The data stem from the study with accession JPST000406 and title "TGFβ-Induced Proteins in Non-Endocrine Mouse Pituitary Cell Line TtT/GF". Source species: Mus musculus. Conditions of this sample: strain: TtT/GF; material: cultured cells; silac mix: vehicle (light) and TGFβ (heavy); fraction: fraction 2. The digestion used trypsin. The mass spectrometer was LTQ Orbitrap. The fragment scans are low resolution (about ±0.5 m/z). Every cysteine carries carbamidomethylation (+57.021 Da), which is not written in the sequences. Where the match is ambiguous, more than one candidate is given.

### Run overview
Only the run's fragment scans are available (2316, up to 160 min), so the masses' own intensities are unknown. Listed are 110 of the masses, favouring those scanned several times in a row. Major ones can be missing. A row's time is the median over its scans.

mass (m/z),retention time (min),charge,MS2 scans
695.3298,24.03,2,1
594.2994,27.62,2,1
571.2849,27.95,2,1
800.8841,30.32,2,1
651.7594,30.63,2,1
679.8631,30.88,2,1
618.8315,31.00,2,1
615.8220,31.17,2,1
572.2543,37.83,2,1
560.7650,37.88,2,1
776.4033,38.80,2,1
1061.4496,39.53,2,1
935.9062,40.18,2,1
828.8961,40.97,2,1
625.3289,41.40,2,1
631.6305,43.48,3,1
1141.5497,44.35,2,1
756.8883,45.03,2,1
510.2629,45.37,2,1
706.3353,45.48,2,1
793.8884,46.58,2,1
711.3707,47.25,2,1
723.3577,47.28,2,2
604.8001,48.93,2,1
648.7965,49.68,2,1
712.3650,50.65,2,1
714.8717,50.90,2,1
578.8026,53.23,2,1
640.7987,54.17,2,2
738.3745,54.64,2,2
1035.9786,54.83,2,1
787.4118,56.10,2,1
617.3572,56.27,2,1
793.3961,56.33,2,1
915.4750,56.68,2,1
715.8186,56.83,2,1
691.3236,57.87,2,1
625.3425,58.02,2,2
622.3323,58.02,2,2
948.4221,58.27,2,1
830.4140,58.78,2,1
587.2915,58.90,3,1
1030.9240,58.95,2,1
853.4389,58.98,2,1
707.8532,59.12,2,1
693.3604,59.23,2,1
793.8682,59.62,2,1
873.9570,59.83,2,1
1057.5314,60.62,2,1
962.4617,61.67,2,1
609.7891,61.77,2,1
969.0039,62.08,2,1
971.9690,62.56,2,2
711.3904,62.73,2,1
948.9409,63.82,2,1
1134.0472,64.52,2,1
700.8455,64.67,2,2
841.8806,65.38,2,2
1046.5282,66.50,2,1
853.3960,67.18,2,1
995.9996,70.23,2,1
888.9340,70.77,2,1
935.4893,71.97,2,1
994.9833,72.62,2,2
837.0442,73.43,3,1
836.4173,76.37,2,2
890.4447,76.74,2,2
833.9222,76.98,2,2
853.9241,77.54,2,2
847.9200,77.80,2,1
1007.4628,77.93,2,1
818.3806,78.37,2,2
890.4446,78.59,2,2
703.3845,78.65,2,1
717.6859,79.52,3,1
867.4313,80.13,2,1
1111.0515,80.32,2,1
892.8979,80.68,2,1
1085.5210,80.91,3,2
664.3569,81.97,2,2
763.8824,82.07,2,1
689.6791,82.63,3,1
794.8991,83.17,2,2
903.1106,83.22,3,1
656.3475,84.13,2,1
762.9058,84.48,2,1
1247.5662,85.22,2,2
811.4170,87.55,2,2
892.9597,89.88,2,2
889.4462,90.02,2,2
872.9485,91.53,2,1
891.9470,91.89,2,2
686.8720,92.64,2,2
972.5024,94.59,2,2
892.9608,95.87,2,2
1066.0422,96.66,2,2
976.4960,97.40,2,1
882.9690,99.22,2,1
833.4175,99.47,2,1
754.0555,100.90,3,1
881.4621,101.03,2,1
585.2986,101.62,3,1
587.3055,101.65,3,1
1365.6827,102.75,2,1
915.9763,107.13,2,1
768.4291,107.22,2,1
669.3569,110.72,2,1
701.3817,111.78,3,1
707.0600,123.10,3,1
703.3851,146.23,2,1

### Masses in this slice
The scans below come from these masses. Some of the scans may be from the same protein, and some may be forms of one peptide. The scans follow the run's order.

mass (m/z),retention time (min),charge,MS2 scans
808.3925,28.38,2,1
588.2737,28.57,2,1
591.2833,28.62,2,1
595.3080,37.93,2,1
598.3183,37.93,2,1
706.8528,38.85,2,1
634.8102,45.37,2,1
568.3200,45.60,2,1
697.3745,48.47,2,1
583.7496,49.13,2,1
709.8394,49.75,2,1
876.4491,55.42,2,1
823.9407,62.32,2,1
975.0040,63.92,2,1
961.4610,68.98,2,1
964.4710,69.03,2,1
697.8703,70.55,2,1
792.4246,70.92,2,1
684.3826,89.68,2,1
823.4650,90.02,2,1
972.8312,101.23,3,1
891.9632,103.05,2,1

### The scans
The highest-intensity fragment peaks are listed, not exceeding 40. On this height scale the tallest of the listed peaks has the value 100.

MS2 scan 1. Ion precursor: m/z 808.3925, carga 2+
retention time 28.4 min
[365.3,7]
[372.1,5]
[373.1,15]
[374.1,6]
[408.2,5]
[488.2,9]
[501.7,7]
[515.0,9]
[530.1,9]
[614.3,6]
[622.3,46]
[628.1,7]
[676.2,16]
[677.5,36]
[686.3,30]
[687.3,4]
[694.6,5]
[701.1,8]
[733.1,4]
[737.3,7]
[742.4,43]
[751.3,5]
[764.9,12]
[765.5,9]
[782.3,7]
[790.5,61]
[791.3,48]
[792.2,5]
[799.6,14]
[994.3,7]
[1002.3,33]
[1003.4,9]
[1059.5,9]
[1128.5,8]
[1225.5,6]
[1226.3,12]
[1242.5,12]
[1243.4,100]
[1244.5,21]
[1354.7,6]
Putative peptide: MLQPSGPPADK(+6.02)PEEN
Confidence in the match: 99%
From: Splicing factor 3B subunit 5 (Sf3b5, Q923D4)
Peak labels: {"b(3)": 373.1, "y(4)": 488.2, "y(9) 2+": 501.7, "y(10) 2+": 530.1, "b(6)": 614.3, "y(5)": 622.3, "y(13) 2+": 686.3, "y(6)": 737.3, "b(14) 2+": 742.4, "precursor-H2O 2+": 799.6, "b(10)": 994.3, "y(9)": 1002.3, "y(9) M+1": 1003.4, "y(10)": 1059.5, "b(11) or y(11)-H2O": 1128.5, "y(12)": 1243.4, "y(12) M+1": 1244.5, "b(13)": 1354.7}

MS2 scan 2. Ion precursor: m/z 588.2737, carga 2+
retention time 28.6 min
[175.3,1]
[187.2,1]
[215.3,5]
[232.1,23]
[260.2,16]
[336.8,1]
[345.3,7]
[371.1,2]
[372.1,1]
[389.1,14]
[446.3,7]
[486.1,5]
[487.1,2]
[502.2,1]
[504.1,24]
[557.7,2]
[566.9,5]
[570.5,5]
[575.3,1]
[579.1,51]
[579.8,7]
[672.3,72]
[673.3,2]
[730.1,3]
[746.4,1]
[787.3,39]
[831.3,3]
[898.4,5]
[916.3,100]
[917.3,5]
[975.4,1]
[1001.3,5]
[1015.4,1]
Putative peptide: CVEDPETGLR
Confidence in the match: 99%
From: Plectin (Plec, Q9QXS1)
Peak labels: {"a(2)": 232.1, "b(2)": 260.2, "y(3)": 345.3, "b(3)-H2O": 371.1, "b(3)": 389.1, "y(4)": 446.3, "b(4)-H2O": 486.1, "b(4)-H2O M+1": 487.1, "b(4)": 504.1, "precursor-H2O 2+": 579.1, "y(6)": 672.3, "y(6) M+1": 673.3, "b(6)": 730.1, "y(7)": 787.3, "b(7)": 831.3, "y(8)-H2O": 898.4, "y(8)": 916.3, "y(8) M+1": 917.3, "b(9)": 1001.3}

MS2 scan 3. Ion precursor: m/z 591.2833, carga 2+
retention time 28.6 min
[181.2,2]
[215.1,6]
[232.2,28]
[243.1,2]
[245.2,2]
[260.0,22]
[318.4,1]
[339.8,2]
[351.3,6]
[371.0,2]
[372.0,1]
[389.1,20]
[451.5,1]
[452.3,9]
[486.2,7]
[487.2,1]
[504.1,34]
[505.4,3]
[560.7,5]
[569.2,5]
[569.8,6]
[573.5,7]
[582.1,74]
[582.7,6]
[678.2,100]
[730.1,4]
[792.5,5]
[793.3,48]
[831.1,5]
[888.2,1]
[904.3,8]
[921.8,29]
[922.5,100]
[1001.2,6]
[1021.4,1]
Against scan 2, the neutral mass is about 6.02 Da heavier. The peaks in common include scan 2's b(2), b(3), b(4), b(6), b(7) and b(9). Moved by the same mass: that scan's y(3) to 351.3, y(4) to 452.3, y(6) to 678.2, y(7) to 793.3, y(8) to 922.5.
Putative peptide: CVEDPETGLR(+6.02)
Confidence in the match: 99%
From: Plectin (Plec, Q9QXS1)
Peak labels: {"y(1)": 181.2, "a(2)": 232.2, "b(2)": 260.0, "y(3)": 351.3, "b(3)-H2O": 371.0, "b(3)": 389.1, "y(4)": 452.3, "b(4)-H2O": 486.2, "b(4)-H2O M+1": 487.2, "b(4)": 504.1, "precursor-H2O 2+": 582.1, "y(6)": 678.2, "b(6)": 730.1, "y(7)": 793.3, "b(7)": 831.1, "b(8)": 888.2, "y(8)-H2O": 904.3, "y(8)": 922.5, "b(9)": 1001.2}

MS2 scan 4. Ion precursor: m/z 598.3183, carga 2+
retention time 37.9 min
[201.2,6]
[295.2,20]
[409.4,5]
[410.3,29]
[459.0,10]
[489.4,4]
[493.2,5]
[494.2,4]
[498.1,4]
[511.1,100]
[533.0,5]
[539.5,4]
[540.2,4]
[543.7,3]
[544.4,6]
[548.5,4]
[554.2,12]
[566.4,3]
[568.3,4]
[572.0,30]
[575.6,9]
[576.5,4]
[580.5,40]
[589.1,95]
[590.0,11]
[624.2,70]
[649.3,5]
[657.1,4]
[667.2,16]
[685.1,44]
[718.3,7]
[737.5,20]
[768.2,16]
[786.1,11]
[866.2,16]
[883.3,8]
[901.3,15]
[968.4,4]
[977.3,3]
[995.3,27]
Putative peptide: VTEELLTDNR(+6.02)
Confidence in the match: 99%
From: Signal recognition particle subunit SRP68 (Srp68, Q8BMA6)
Peak labels: {"b(2)": 201.2, "y(2)": 295.2, "y(3)": 410.3, "b(4)": 459.0, "y(4)-H2O": 493.2, "y(8) 2+": 498.1, "y(4)": 511.1, "y(9) 2+": 548.5, "b(5)-H2O": 554.2, "b(5)": 572.0, "precursor-H2O 2+": 589.1, "y(5)": 624.2, "b(6)-H2O": 667.2, "b(6)": 685.1, "y(6)": 737.5, "b(7)-H2O": 768.2, "b(7)": 786.1, "y(7)": 866.2, "b(8)-H2O": 883.3, "b(8)": 901.3, "y(8)-H2O": 977.3, "y(8)": 995.3}

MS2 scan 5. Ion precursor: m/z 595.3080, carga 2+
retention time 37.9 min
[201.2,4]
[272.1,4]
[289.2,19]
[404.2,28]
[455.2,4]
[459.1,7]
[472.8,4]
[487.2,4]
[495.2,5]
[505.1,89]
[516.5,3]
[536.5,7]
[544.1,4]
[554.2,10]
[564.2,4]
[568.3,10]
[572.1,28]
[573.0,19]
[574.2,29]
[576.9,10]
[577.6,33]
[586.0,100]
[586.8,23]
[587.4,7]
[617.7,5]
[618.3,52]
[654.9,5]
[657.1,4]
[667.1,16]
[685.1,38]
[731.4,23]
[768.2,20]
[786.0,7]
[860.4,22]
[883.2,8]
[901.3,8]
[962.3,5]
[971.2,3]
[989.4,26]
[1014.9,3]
Compared with scan 4, the neutral mass is about 6.02 Da lighter. Recurring here: scan 4's b(2), b(4), b(5), b(6) and b(8). Moved by the same mass: that scan's y(2) to 289.2, y(3) to 404.2, y(4) to 505.1, y(5) to 618.3, y(6) to 731.4.
Putative peptide: VTEELLTDNR
Confidence in the match: 99%
From: Signal recognition particle subunit SRP68 (Srp68, Q8BMA6)
Peak labels: {"b(2)": 201.2, "y(2)-NH3": 272.1, "y(2)": 289.2, "y(3)": 404.2, "b(4)": 459.1, "y(4)-H2O": 487.2, "y(8) 2+": 495.2, "y(4)": 505.1, "a(5)": 544.1, "b(5)-H2O": 554.2, "b(5)": 572.1, "precursor-H2O 2+": 586.0, "y(5)": 618.3, "b(6)": 685.1, "y(6)": 731.4, "b(7)-H2O": 768.2, "y(7)": 860.4, "b(8)": 901.3, "y(8)": 989.4}

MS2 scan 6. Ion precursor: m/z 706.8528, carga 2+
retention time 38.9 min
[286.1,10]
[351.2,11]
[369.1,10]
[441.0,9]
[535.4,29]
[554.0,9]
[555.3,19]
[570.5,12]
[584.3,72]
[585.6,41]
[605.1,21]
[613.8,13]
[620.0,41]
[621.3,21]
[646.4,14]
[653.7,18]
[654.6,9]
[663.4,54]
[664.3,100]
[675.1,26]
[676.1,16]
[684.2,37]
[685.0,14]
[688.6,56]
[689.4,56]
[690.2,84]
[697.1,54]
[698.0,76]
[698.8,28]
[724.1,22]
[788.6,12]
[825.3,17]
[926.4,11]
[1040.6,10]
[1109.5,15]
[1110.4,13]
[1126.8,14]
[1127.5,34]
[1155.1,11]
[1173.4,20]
Putative peptide: DAVSNTTNQLESK(+6.02)
Confidence in the match: 99%
From: Kinectin (Ktn1, Q61595)
Peak labels: {"b(3)": 286.1, "y(3)": 369.1, "y(10)-H2O 2+": 555.3, "y(11) 2+": 613.8, "b(7)": 689.4, "precursor-H2O 2+": 698.0, "y(6)": 724.1, "y(7)": 825.3, "y(8)": 926.4, "y(9)": 1040.6, "y(10)-H2O": 1109.5, "y(10)-H2O M+1": 1110.4, "y(10)": 1127.5, "b(11)": 1173.4}

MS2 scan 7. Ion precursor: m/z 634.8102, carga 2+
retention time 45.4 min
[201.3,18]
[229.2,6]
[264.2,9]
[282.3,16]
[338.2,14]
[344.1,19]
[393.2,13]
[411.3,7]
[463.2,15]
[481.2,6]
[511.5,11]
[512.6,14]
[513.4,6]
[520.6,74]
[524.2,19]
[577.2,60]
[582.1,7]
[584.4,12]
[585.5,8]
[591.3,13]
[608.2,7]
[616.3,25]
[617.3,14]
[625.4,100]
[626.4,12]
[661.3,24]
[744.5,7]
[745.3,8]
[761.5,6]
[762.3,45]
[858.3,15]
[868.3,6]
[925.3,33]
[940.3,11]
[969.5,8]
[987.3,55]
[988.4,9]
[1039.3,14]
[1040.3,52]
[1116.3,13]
Putative peptide: DLDYTHLEEK(+6.02)
Confidence in the match: 99%
From: Early endosome antigen 1 (Eea1, Q8BL66)
Peak labels: {"b(2)": 229.2, "b(3)": 344.1, "y(3)": 411.3, "y(7) 2+": 463.2, "y(8) 2+": 520.6, "y(4)": 524.2, "y(9) 2+": 577.2, "b(5)": 608.2, "precursor-H2O 2+": 625.4, "y(5)": 661.3, "y(6)": 762.3, "b(7)": 858.3, "y(7)": 925.3, "b(8)-H2O": 969.5, "b(8)": 987.3, "b(8) M+1": 988.4, "y(8)": 1040.3, "b(9)": 1116.3}

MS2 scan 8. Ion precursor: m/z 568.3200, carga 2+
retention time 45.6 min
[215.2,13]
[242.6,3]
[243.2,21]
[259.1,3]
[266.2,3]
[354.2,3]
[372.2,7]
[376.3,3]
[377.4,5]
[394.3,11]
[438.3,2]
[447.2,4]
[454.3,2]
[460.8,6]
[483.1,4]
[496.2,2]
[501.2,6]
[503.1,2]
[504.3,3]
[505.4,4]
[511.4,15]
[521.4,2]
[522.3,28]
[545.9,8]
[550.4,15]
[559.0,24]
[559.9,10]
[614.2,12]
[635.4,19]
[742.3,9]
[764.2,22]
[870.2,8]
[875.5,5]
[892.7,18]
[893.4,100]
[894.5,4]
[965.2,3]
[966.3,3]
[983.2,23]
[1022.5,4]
Putative peptide: LEEELQQLK(+6.02)
Confidence in the match: 99%
From: Cytoskeleton-associated protein 4 (Ckap4, Q8BMK4)
Peak labels: {"a(2)": 215.2, "b(2)": 243.2, "y(2)": 266.2, "b(3)-H2O": 354.2, "b(3)": 372.2, "y(3)-H2O": 376.3, "y(3)": 394.3, "y(7) 2+": 447.2, "b(4)-H2O": 483.1, "b(4)": 501.2, "y(4)-H2O": 504.3, "y(4)-NH3": 505.4, "y(4)": 522.3, "precursor-H2O 2+": 559.0, "b(5)": 614.2, "y(5)": 635.4, "b(6)": 742.3, "y(6)": 764.2, "b(7)": 870.2, "y(7)-H2O": 875.5, "y(7)": 893.4, "y(7) M+1": 894.5, "b(8)-NH3": 966.3, "b(8)": 983.2, "y(8)": 1022.5}

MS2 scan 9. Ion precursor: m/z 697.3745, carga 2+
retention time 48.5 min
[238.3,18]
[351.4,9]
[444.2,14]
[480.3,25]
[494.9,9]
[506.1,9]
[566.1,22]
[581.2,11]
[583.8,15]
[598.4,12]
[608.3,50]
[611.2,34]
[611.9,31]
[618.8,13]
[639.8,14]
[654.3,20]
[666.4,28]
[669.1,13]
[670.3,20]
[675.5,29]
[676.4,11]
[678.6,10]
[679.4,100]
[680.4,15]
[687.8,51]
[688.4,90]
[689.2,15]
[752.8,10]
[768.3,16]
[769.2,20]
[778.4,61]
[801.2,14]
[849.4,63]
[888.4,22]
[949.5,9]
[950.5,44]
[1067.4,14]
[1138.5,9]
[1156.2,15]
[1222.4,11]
Putative peptide: LDNTTAAVQELGR(+6.02)
Confidence in the match: 99%
From: Early endosome antigen 1 (Eea1, Q8BL66)
Peak labels: {"y(2)": 238.3, "y(3)": 351.4, "b(4)": 444.2, "y(4)": 480.3, "y(11) 2+": 583.8, "y(5)": 608.3, "b(7)-NH3": 670.3, "precursor-H2O 2+": 688.4, "b(8)-H2O": 768.3, "y(7)": 778.4, "y(8)": 849.4, "y(9)": 950.5, "b(11)-H2O": 1138.5}

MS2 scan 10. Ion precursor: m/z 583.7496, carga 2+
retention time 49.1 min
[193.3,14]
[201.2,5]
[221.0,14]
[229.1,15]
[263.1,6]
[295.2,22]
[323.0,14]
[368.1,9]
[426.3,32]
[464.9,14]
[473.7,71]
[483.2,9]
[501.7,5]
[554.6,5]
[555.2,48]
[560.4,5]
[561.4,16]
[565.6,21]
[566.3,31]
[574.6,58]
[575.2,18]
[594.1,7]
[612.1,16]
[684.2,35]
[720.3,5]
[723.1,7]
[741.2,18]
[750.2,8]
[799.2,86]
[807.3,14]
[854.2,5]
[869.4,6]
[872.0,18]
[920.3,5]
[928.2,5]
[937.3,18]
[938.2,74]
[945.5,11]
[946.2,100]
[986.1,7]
Putative peptide: GYFDEEMNR(+6.02)
Confidence in the match: 99%
From: Plectin (Plec, Q9QXS1)
Peak labels: {"a(2)": 193.3, "b(2)": 221.0, "y(2)": 295.2, "b(3)": 368.1, "y(3)": 426.3, "y(7) 2+": 473.7, "b(4)": 483.2, "y(4)": 555.2, "precursor-H2O 2+": 574.6, "b(5)-H2O": 594.1, "b(5)": 612.1, "y(5)": 684.2, "b(6)-H2O": 723.1, "b(6)": 741.2, "y(6)": 799.2, "b(7)-H2O": 854.2, "b(7)": 872.0, "y(7)-H2O": 928.2, "y(7)": 946.2, "b(8)": 986.1}

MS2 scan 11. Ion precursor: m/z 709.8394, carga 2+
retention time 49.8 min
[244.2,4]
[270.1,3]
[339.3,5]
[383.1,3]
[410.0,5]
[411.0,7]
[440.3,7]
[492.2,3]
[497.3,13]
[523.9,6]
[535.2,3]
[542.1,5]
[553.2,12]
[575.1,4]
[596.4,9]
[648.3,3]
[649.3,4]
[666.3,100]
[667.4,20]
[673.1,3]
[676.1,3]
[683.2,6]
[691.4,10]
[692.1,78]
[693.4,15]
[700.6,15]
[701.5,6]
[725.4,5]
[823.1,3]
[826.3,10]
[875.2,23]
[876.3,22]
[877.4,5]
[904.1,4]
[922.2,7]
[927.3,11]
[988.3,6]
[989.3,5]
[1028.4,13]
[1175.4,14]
Putative peptide: DQFTTTEVNMAR(+6.02)
Confidence in the match: 99%
From: Prefoldin subunit 3 (Vbp1, P61759)
Peak labels: {"b(2)": 244.2, "y(3)": 383.1, "b(4)": 492.2, "y(4)": 497.3, "b(5)-H2O": 575.1, "y(5)": 596.4, "b(6)-H2O": 676.1, "precursor-H2O 2+": 700.6, "y(6)": 725.4, "b(7)": 823.1, "y(7)": 826.3, "b(8)": 922.2, "y(8)": 927.3, "y(9)": 1028.4, "y(10)": 1175.4}

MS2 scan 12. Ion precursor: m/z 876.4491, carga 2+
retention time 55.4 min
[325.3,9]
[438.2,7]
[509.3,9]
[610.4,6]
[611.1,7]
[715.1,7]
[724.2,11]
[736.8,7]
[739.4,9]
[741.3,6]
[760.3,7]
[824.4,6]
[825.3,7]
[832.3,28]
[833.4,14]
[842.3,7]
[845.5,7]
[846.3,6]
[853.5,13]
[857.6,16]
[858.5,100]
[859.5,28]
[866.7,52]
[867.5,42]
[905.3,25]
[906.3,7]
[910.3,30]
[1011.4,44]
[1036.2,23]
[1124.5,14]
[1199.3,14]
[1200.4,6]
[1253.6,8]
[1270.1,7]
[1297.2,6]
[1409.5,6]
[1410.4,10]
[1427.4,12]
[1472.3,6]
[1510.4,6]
Putative peptide: QIQEEITGNTEALSGR(+6.02)
Confidence in the match: 99%
From: Alpha-parvin (Parva, Q9EPC1)
Peak labels: {"y(3)": 325.3, "y(4)": 438.2, "y(5)": 509.3, "b(5)-H2O": 610.4, "b(5)-NH3": 611.1, "b(6)-NH3": 724.2, "y(7)": 739.4, "b(6)": 741.3, "b(7)-H2O": 824.4, "b(7)-NH3": 825.3, "b(7)": 842.3, "y(8)": 853.5, "precursor-H2O 2+": 867.5, "y(9)": 910.3, "y(10)": 1011.4, "y(11)": 1124.5, "y(12)": 1253.6, "b(13)-H2O": 1409.5, "b(13)": 1427.4}

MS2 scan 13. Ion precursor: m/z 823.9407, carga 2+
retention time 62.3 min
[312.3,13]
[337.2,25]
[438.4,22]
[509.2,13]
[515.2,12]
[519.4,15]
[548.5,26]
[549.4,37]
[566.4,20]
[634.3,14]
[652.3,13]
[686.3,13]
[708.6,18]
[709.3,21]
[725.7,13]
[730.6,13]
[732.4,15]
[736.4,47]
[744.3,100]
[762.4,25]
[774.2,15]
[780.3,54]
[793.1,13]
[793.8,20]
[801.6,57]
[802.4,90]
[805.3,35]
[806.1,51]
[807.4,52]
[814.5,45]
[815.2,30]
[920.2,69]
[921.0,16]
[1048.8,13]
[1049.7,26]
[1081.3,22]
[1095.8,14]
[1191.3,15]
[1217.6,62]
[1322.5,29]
Putative peptide: VSEGGPAEIAGLQIGDK(+6.02)
Confidence in the match: 99%
From: Tax1-binding protein 3 (Tax1bp3, Q9DBG9)
Peak labels: {"y(4)": 438.4, "b(6)-H2O": 509.2, "y(5)": 566.4, "b(8)-H2O": 709.3, "y(7)": 736.4, "y(16) 2+": 774.2, "y(8)": 807.4, "precursor-H2O 2+": 814.5, "y(9)": 920.2, "y(10)": 1049.7, "b(12)": 1081.3, "y(12)": 1217.6, "b(14)": 1322.5}

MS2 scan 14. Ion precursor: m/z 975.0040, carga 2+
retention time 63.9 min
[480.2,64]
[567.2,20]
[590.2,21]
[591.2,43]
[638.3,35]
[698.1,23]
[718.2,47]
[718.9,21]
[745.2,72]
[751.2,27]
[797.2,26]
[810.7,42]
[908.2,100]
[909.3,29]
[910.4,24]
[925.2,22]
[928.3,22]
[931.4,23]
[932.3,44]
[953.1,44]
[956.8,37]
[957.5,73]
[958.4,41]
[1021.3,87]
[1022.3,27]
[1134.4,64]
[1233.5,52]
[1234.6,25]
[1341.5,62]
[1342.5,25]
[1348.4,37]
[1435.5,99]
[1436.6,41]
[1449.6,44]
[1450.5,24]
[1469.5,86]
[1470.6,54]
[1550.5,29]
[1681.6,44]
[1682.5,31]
Putative peptide: VTEGLTDVILYHQPDDK(+6.02)
Confidence in the match: 99%
From: Heterogeneous nuclear ribonucleoprotein Q (Syncrip, Q7TMK9)
Peak labels: {"y(4)": 480.2, "y(5)-H2O": 590.2, "b(7)-H2O": 698.1, "y(6)": 745.2, "b(8)-H2O": 797.2, "y(14) 2+": 810.7, "y(7)": 908.2, "y(7) M+1": 909.3, "y(16) 2+": 925.2, "b(9)": 928.3, "y(8)": 1021.3, "y(8) M+1": 1022.3, "y(9)": 1134.4, "y(10)": 1233.5, "y(10) M+1": 1234.6, "b(12)": 1341.5, "b(12) M+1": 1342.5, "y(11)": 1348.4, "y(12)": 1449.6, "y(12) M+1": 1450.5, "b(13)": 1469.5, "b(13) M+1": 1470.6, "b(15)": 1681.6, "b(15) M+1": 1682.5}

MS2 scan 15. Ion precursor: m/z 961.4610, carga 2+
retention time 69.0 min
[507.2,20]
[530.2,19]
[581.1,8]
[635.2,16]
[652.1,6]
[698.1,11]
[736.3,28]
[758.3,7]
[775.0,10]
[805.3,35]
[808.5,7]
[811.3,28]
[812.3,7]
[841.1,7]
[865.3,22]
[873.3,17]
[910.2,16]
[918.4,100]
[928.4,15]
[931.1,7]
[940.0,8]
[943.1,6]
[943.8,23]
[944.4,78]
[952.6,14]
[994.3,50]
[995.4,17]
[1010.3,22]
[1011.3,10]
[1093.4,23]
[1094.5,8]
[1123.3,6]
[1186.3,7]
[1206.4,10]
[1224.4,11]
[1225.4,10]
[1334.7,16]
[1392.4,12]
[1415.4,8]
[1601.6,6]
Putative peptide: EQMAQQLVEETQGFQR
Confidence in the match: 99%
From: Plectin (Plec, Q9QXS1)
Peak labels: {"y(4)": 507.2, "y(5)": 635.2, "b(6)-H2O": 698.1, "y(6)": 736.3, "y(13)-H2O 2+": 758.3, "b(7)-H2O": 811.3, "y(7)": 865.3, "b(8)": 928.4, "precursor-H2O 2+": 952.6, "y(8)": 994.3, "y(8) M+1": 995.4, "y(9)": 1093.4, "y(9) M+1": 1094.5, "b(10)": 1186.3, "y(10)": 1206.4, "y(11)": 1334.7, "b(12)": 1415.4, "b(14)-H2O": 1601.6}

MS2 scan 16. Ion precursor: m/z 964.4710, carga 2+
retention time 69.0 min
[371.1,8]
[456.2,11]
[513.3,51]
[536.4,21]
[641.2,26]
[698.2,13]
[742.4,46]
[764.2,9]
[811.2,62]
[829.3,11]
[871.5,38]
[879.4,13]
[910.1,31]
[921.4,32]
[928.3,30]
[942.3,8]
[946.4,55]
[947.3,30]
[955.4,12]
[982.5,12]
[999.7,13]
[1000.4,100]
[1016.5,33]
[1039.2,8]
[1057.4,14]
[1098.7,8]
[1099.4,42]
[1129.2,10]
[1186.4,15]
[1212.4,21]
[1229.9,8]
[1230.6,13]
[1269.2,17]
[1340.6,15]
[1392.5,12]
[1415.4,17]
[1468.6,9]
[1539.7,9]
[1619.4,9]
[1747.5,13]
Relative to scan 15, this peptide measures about 6.02 Da heavier. Shared peaks include that scan's b(8) and b(10). Moved by the same mass: that scan's y(4) to 513.3, y(5) to 641.2, y(6) to 742.4, y(7) to 871.5, y(8) to 1000.4.
Putative peptide: EQMAQQLVEETQGFQR(+6.02)
Confidence in the match: 99%
From: Plectin (Plec, Q9QXS1)
Peak labels: {"b(3)-H2O": 371.1, "y(3)": 456.2, "y(4)": 513.3, "y(5)": 641.2, "b(6)-H2O": 698.2, "y(6)": 742.4, "b(7)-H2O": 811.2, "b(7)": 829.3, "y(7)": 871.5, "b(8)": 928.3, "precursor-H2O 2+": 955.4, "y(8)": 1000.4, "b(9)-H2O": 1039.2, "b(9)": 1057.4, "y(9)": 1099.4, "b(10)": 1186.4, "y(10)": 1212.4, "y(11)": 1340.6, "y(12)": 1468.6, "y(13)": 1539.7}

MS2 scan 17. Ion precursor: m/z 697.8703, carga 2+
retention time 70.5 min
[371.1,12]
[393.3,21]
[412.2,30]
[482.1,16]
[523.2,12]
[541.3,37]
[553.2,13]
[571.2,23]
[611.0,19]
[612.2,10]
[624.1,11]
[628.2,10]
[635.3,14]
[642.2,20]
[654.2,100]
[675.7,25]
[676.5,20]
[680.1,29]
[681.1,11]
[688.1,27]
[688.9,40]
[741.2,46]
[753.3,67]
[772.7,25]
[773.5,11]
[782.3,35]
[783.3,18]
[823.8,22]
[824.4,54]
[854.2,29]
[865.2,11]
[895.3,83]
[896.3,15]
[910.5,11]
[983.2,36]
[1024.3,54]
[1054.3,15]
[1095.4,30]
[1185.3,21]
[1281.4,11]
Putative peptide: IGEAEAAVIEAMGK(+6.02)
Confidence in the match: 99%
From: Flotillin-2 (Flot2, Q60634)
Peak labels: {"b(4)": 371.1, "y(4)": 412.2, "b(5)-H2O": 482.1, "y(5)-H2O": 523.2, "y(5)": 541.3, "b(6)-H2O": 553.2, "b(6)": 571.2, "b(7)-H2O": 624.1, "b(7)": 642.2, "y(6)": 654.2, "precursor-H2O 2+": 688.9, "b(8)": 741.2, "y(7)": 753.3, "y(8)": 824.4, "y(9)": 895.3, "y(9) M+1": 896.3, "b(10)": 983.2, "y(10)": 1024.3, "b(11)": 1054.3, "y(11)": 1095.4, "y(13)": 1281.4}

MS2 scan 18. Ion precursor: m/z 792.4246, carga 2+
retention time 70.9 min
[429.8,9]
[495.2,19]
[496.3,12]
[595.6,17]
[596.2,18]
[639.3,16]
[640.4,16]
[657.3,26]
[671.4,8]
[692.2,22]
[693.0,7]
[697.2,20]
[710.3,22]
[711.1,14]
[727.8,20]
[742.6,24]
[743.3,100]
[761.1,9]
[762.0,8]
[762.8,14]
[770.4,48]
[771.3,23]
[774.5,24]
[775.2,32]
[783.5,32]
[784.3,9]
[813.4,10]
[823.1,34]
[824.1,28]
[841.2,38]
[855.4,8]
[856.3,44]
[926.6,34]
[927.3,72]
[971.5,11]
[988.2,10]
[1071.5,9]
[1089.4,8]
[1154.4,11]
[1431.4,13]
Putative peptide: SINDNIAIFTDVQK(+6.02)
Confidence in the match: 99%
From: Cytoskeleton-associated protein 4 (Ckap4, Q8BMK4)
Peak labels: {"y(4)": 495.2, "y(5)": 596.2, "b(6)-H2O": 639.3, "b(6)": 657.3, "y(12) 2+": 692.2, "b(7)-H2O": 710.3, "y(6)": 743.3, "precursor-H2O 2+": 783.5, "b(8)": 841.2, "y(7)": 856.3, "y(8)": 927.3, "b(9)-NH3": 971.5, "b(10)-H2O": 1071.5, "b(10)": 1089.4, "y(10)": 1154.4}

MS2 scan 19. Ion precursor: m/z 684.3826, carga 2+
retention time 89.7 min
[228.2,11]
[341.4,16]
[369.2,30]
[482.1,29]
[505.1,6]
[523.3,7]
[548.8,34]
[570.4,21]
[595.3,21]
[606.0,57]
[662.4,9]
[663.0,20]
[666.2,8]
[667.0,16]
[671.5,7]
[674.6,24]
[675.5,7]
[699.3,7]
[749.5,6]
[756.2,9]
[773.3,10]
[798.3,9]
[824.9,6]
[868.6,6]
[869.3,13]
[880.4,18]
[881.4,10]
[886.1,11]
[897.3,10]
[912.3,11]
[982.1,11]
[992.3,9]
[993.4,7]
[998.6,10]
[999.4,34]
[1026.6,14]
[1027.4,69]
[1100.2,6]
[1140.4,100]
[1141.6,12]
Putative peptide: NLLDSMVLITDK(+6.02)
Confidence in the match: 99%
From: Glypican-1 (Gpc1, Q9QZF2)
Peak labels: {"b(2)": 228.2, "b(3)": 341.4, "y(3)": 369.2, "y(4)": 482.1, "y(5)": 595.3, "b(7)-NH3": 756.2, "b(7)": 773.3, "b(8)-H2O": 868.6, "b(8)-NH3": 869.3, "y(8)": 912.3, "b(9)": 999.4, "y(9)": 1027.4, "y(10)": 1140.4}

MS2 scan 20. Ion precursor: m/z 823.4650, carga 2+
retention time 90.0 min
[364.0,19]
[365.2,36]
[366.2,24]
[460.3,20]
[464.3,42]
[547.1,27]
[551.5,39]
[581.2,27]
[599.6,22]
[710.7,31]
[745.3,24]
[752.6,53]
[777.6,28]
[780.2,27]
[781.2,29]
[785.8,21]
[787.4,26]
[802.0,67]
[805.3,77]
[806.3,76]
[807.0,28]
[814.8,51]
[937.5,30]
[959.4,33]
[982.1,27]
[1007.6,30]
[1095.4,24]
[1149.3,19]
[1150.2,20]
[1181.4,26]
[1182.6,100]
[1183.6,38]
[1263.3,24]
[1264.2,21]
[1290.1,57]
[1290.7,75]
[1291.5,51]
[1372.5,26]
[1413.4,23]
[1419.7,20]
Putative peptide: LLEPADMVLLSVPDK(+6.02)
Confidence in the match: 99%
From: EH domain-binding protein 1-like protein 1 (Ehbp1l1, Q99MS7)
Peak labels: {"y(3)": 365.2, "y(4)": 464.3, "y(5)": 551.5, "y(13) 2+": 710.7, "y(7)": 777.6, "precursor-H2O 2+": 814.8, "y(9)": 1007.6, "b(11)": 1182.6, "b(11) M+1": 1183.6, "y(12)": 1290.7, "y(13)": 1419.7}

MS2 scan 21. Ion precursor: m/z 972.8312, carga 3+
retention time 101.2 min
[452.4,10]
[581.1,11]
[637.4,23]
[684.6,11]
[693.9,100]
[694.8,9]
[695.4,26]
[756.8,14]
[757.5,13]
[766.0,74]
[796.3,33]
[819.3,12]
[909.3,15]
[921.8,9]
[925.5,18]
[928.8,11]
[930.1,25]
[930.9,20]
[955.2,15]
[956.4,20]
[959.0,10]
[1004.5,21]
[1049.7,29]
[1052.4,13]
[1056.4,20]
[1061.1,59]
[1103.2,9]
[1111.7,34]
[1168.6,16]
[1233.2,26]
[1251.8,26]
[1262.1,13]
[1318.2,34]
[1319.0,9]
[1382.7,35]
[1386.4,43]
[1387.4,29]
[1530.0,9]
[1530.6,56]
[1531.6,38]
Putative peptide: DGIEPGHIPGSVNIPFTEFLTNEGLEK(+6.02)
Confidence in the match: 99%
From: 3-mercaptopyruvate sulfurtransferase (Mpst, Q99J99)
Peak labels: {"y(5)": 581.1, "b(13) 2+": 637.4, "b(14)-H2O 2+": 684.6, "b(14) 2+": 693.9, "y(6)": 695.4, "y(13)-H2O 2+": 756.8, "y(13) 2+": 766.0, "y(7)": 796.3, "b(8)": 819.3, "y(8)": 909.3, "b(18)-H2O 2+": 921.8, "b(10)-H2O": 955.2, "b(19) 2+": 1004.5, "y(19) 2+": 1049.7, "b(20)-NH3 2+ or b(20)-H2O 2+": 1052.4, "y(9)": 1056.4, "b(20) 2+": 1061.1, "b(21) 2+": 1111.7, "b(22) 2+": 1168.6, "b(23) 2+": 1233.2, "y(23) 2+": 1251.8, "b(24) 2+": 1262.1, "b(25) 2+": 1318.2, "b(26) 2+": 1382.7, "b(14)": 1386.4, "b(14) M+1": 1387.4, "y(13)": 1530.6, "y(13) M+1": 1531.6}

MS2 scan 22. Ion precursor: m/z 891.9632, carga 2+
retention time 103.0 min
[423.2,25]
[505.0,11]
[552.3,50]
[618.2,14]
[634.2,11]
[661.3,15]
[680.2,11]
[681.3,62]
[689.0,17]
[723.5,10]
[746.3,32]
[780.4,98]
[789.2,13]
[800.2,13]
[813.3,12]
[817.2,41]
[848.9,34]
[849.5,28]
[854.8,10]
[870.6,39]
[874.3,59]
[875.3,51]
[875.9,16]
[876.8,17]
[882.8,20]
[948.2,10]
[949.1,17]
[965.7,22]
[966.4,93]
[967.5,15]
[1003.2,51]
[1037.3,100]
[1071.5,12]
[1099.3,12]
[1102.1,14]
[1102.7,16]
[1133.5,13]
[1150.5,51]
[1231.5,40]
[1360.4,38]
Putative peptide: YLQDLLAWVEENQR(+6.02)
Confidence in the match: 99%
From: Plectin (Plec, Q9QXS1)
Peak labels: {"y(3)": 423.2, "y(4)": 552.3, "y(5)": 681.3, "b(6)": 746.3, "y(6)": 780.4, "b(7)-NH3": 800.2, "b(7)": 817.2, "precursor-H2O 2+": 882.8, "y(7)": 966.4, "y(7) M+1": 967.5, "b(8)": 1003.2, "y(8)": 1037.3, "b(9)": 1102.7, "y(9)-NH3": 1133.5, "y(9)": 1150.5, "b(10)": 1231.5, "b(11)": 1360.4}

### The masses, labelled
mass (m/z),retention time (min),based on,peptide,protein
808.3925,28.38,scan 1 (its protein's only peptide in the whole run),MLQPSGPPADK(+6.02)PEEN,Sf3b5 (rests on one peptide)
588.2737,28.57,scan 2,CVEDPETGLR,Plec
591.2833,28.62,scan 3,CVEDPETGLR(+6.02),Plec
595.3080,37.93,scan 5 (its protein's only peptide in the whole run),VTEELLTDNR,Srp68 (rests on one peptide)
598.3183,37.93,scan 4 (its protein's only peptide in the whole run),VTEELLTDNR(+6.02),Srp68 (rests on one peptide)
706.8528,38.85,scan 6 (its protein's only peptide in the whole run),DAVSNTTNQLESK(+6.02),Ktn1 (rests on one peptide)
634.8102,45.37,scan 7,DLDYTHLEEK(+6.02),Eea1
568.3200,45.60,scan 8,LEEELQQLK(+6.02),Ckap4
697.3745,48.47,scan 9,LDNTTAAVQELGR(+6.02),Eea1
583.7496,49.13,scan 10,GYFDEEMNR(+6.02),Plec
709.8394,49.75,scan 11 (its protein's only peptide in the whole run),DQFTTTEVNMAR(+6.02),Vbp1 (rests on one peptide)
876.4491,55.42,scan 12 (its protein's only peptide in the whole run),QIQEEITGNTEALSGR(+6.02),Parva (rests on one peptide)
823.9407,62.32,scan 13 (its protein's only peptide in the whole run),VSEGGPAEIAGLQIGDK(+6.02),Tax1bp3 (rests on one peptide)
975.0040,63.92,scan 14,VTEGLTDVILYHQPDDK(+6.02),Syncrip
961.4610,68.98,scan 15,EQMAQQLVEETQGFQR,Plec
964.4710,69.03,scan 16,EQMAQQLVEETQGFQR(+6.02),Plec
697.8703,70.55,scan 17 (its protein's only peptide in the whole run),IGEAEAAVIEAMGK(+6.02),Flot2 (rests on one peptide)
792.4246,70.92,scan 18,SINDNIAIFTDVQK(+6.02),Ckap4
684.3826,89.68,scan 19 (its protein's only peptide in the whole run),NLLDSMVLITDK(+6.02),Gpc1 (rests on one peptide)
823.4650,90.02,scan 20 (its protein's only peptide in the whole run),LLEPADMVLLSVPDK(+6.02),Ehbp1l1 (rests on one peptide)
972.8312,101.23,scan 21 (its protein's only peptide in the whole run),DGIEPGHIPGSVNIPFTEFLTNEGLEK(+6.02),Mpst (rests on one peptide)
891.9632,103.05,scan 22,YLQDLLAWVEENQR(+6.02),Plec

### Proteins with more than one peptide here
- Scans 2, 3, 10, 15, 16 and 22: 4 peptides of Plectin (Plec, Q9QXS1). These scans cover residues 669-682, 2496-2511, 2977-2985 and 3015-3024 of its 4691 residues.
- Scans 7 and 9: 2 peptides of Early endosome antigen 1 (Eea1, Q8BL66). These scans cover residues 315-324 and 1320-1332 of its 1411 residues.
- Scans 8 and 18: 2 peptides of Cytoskeleton-associated protein 4 (Ckap4, Q8BMK4). These scans cover residues 226-239 and 353-361 of its 575 residues.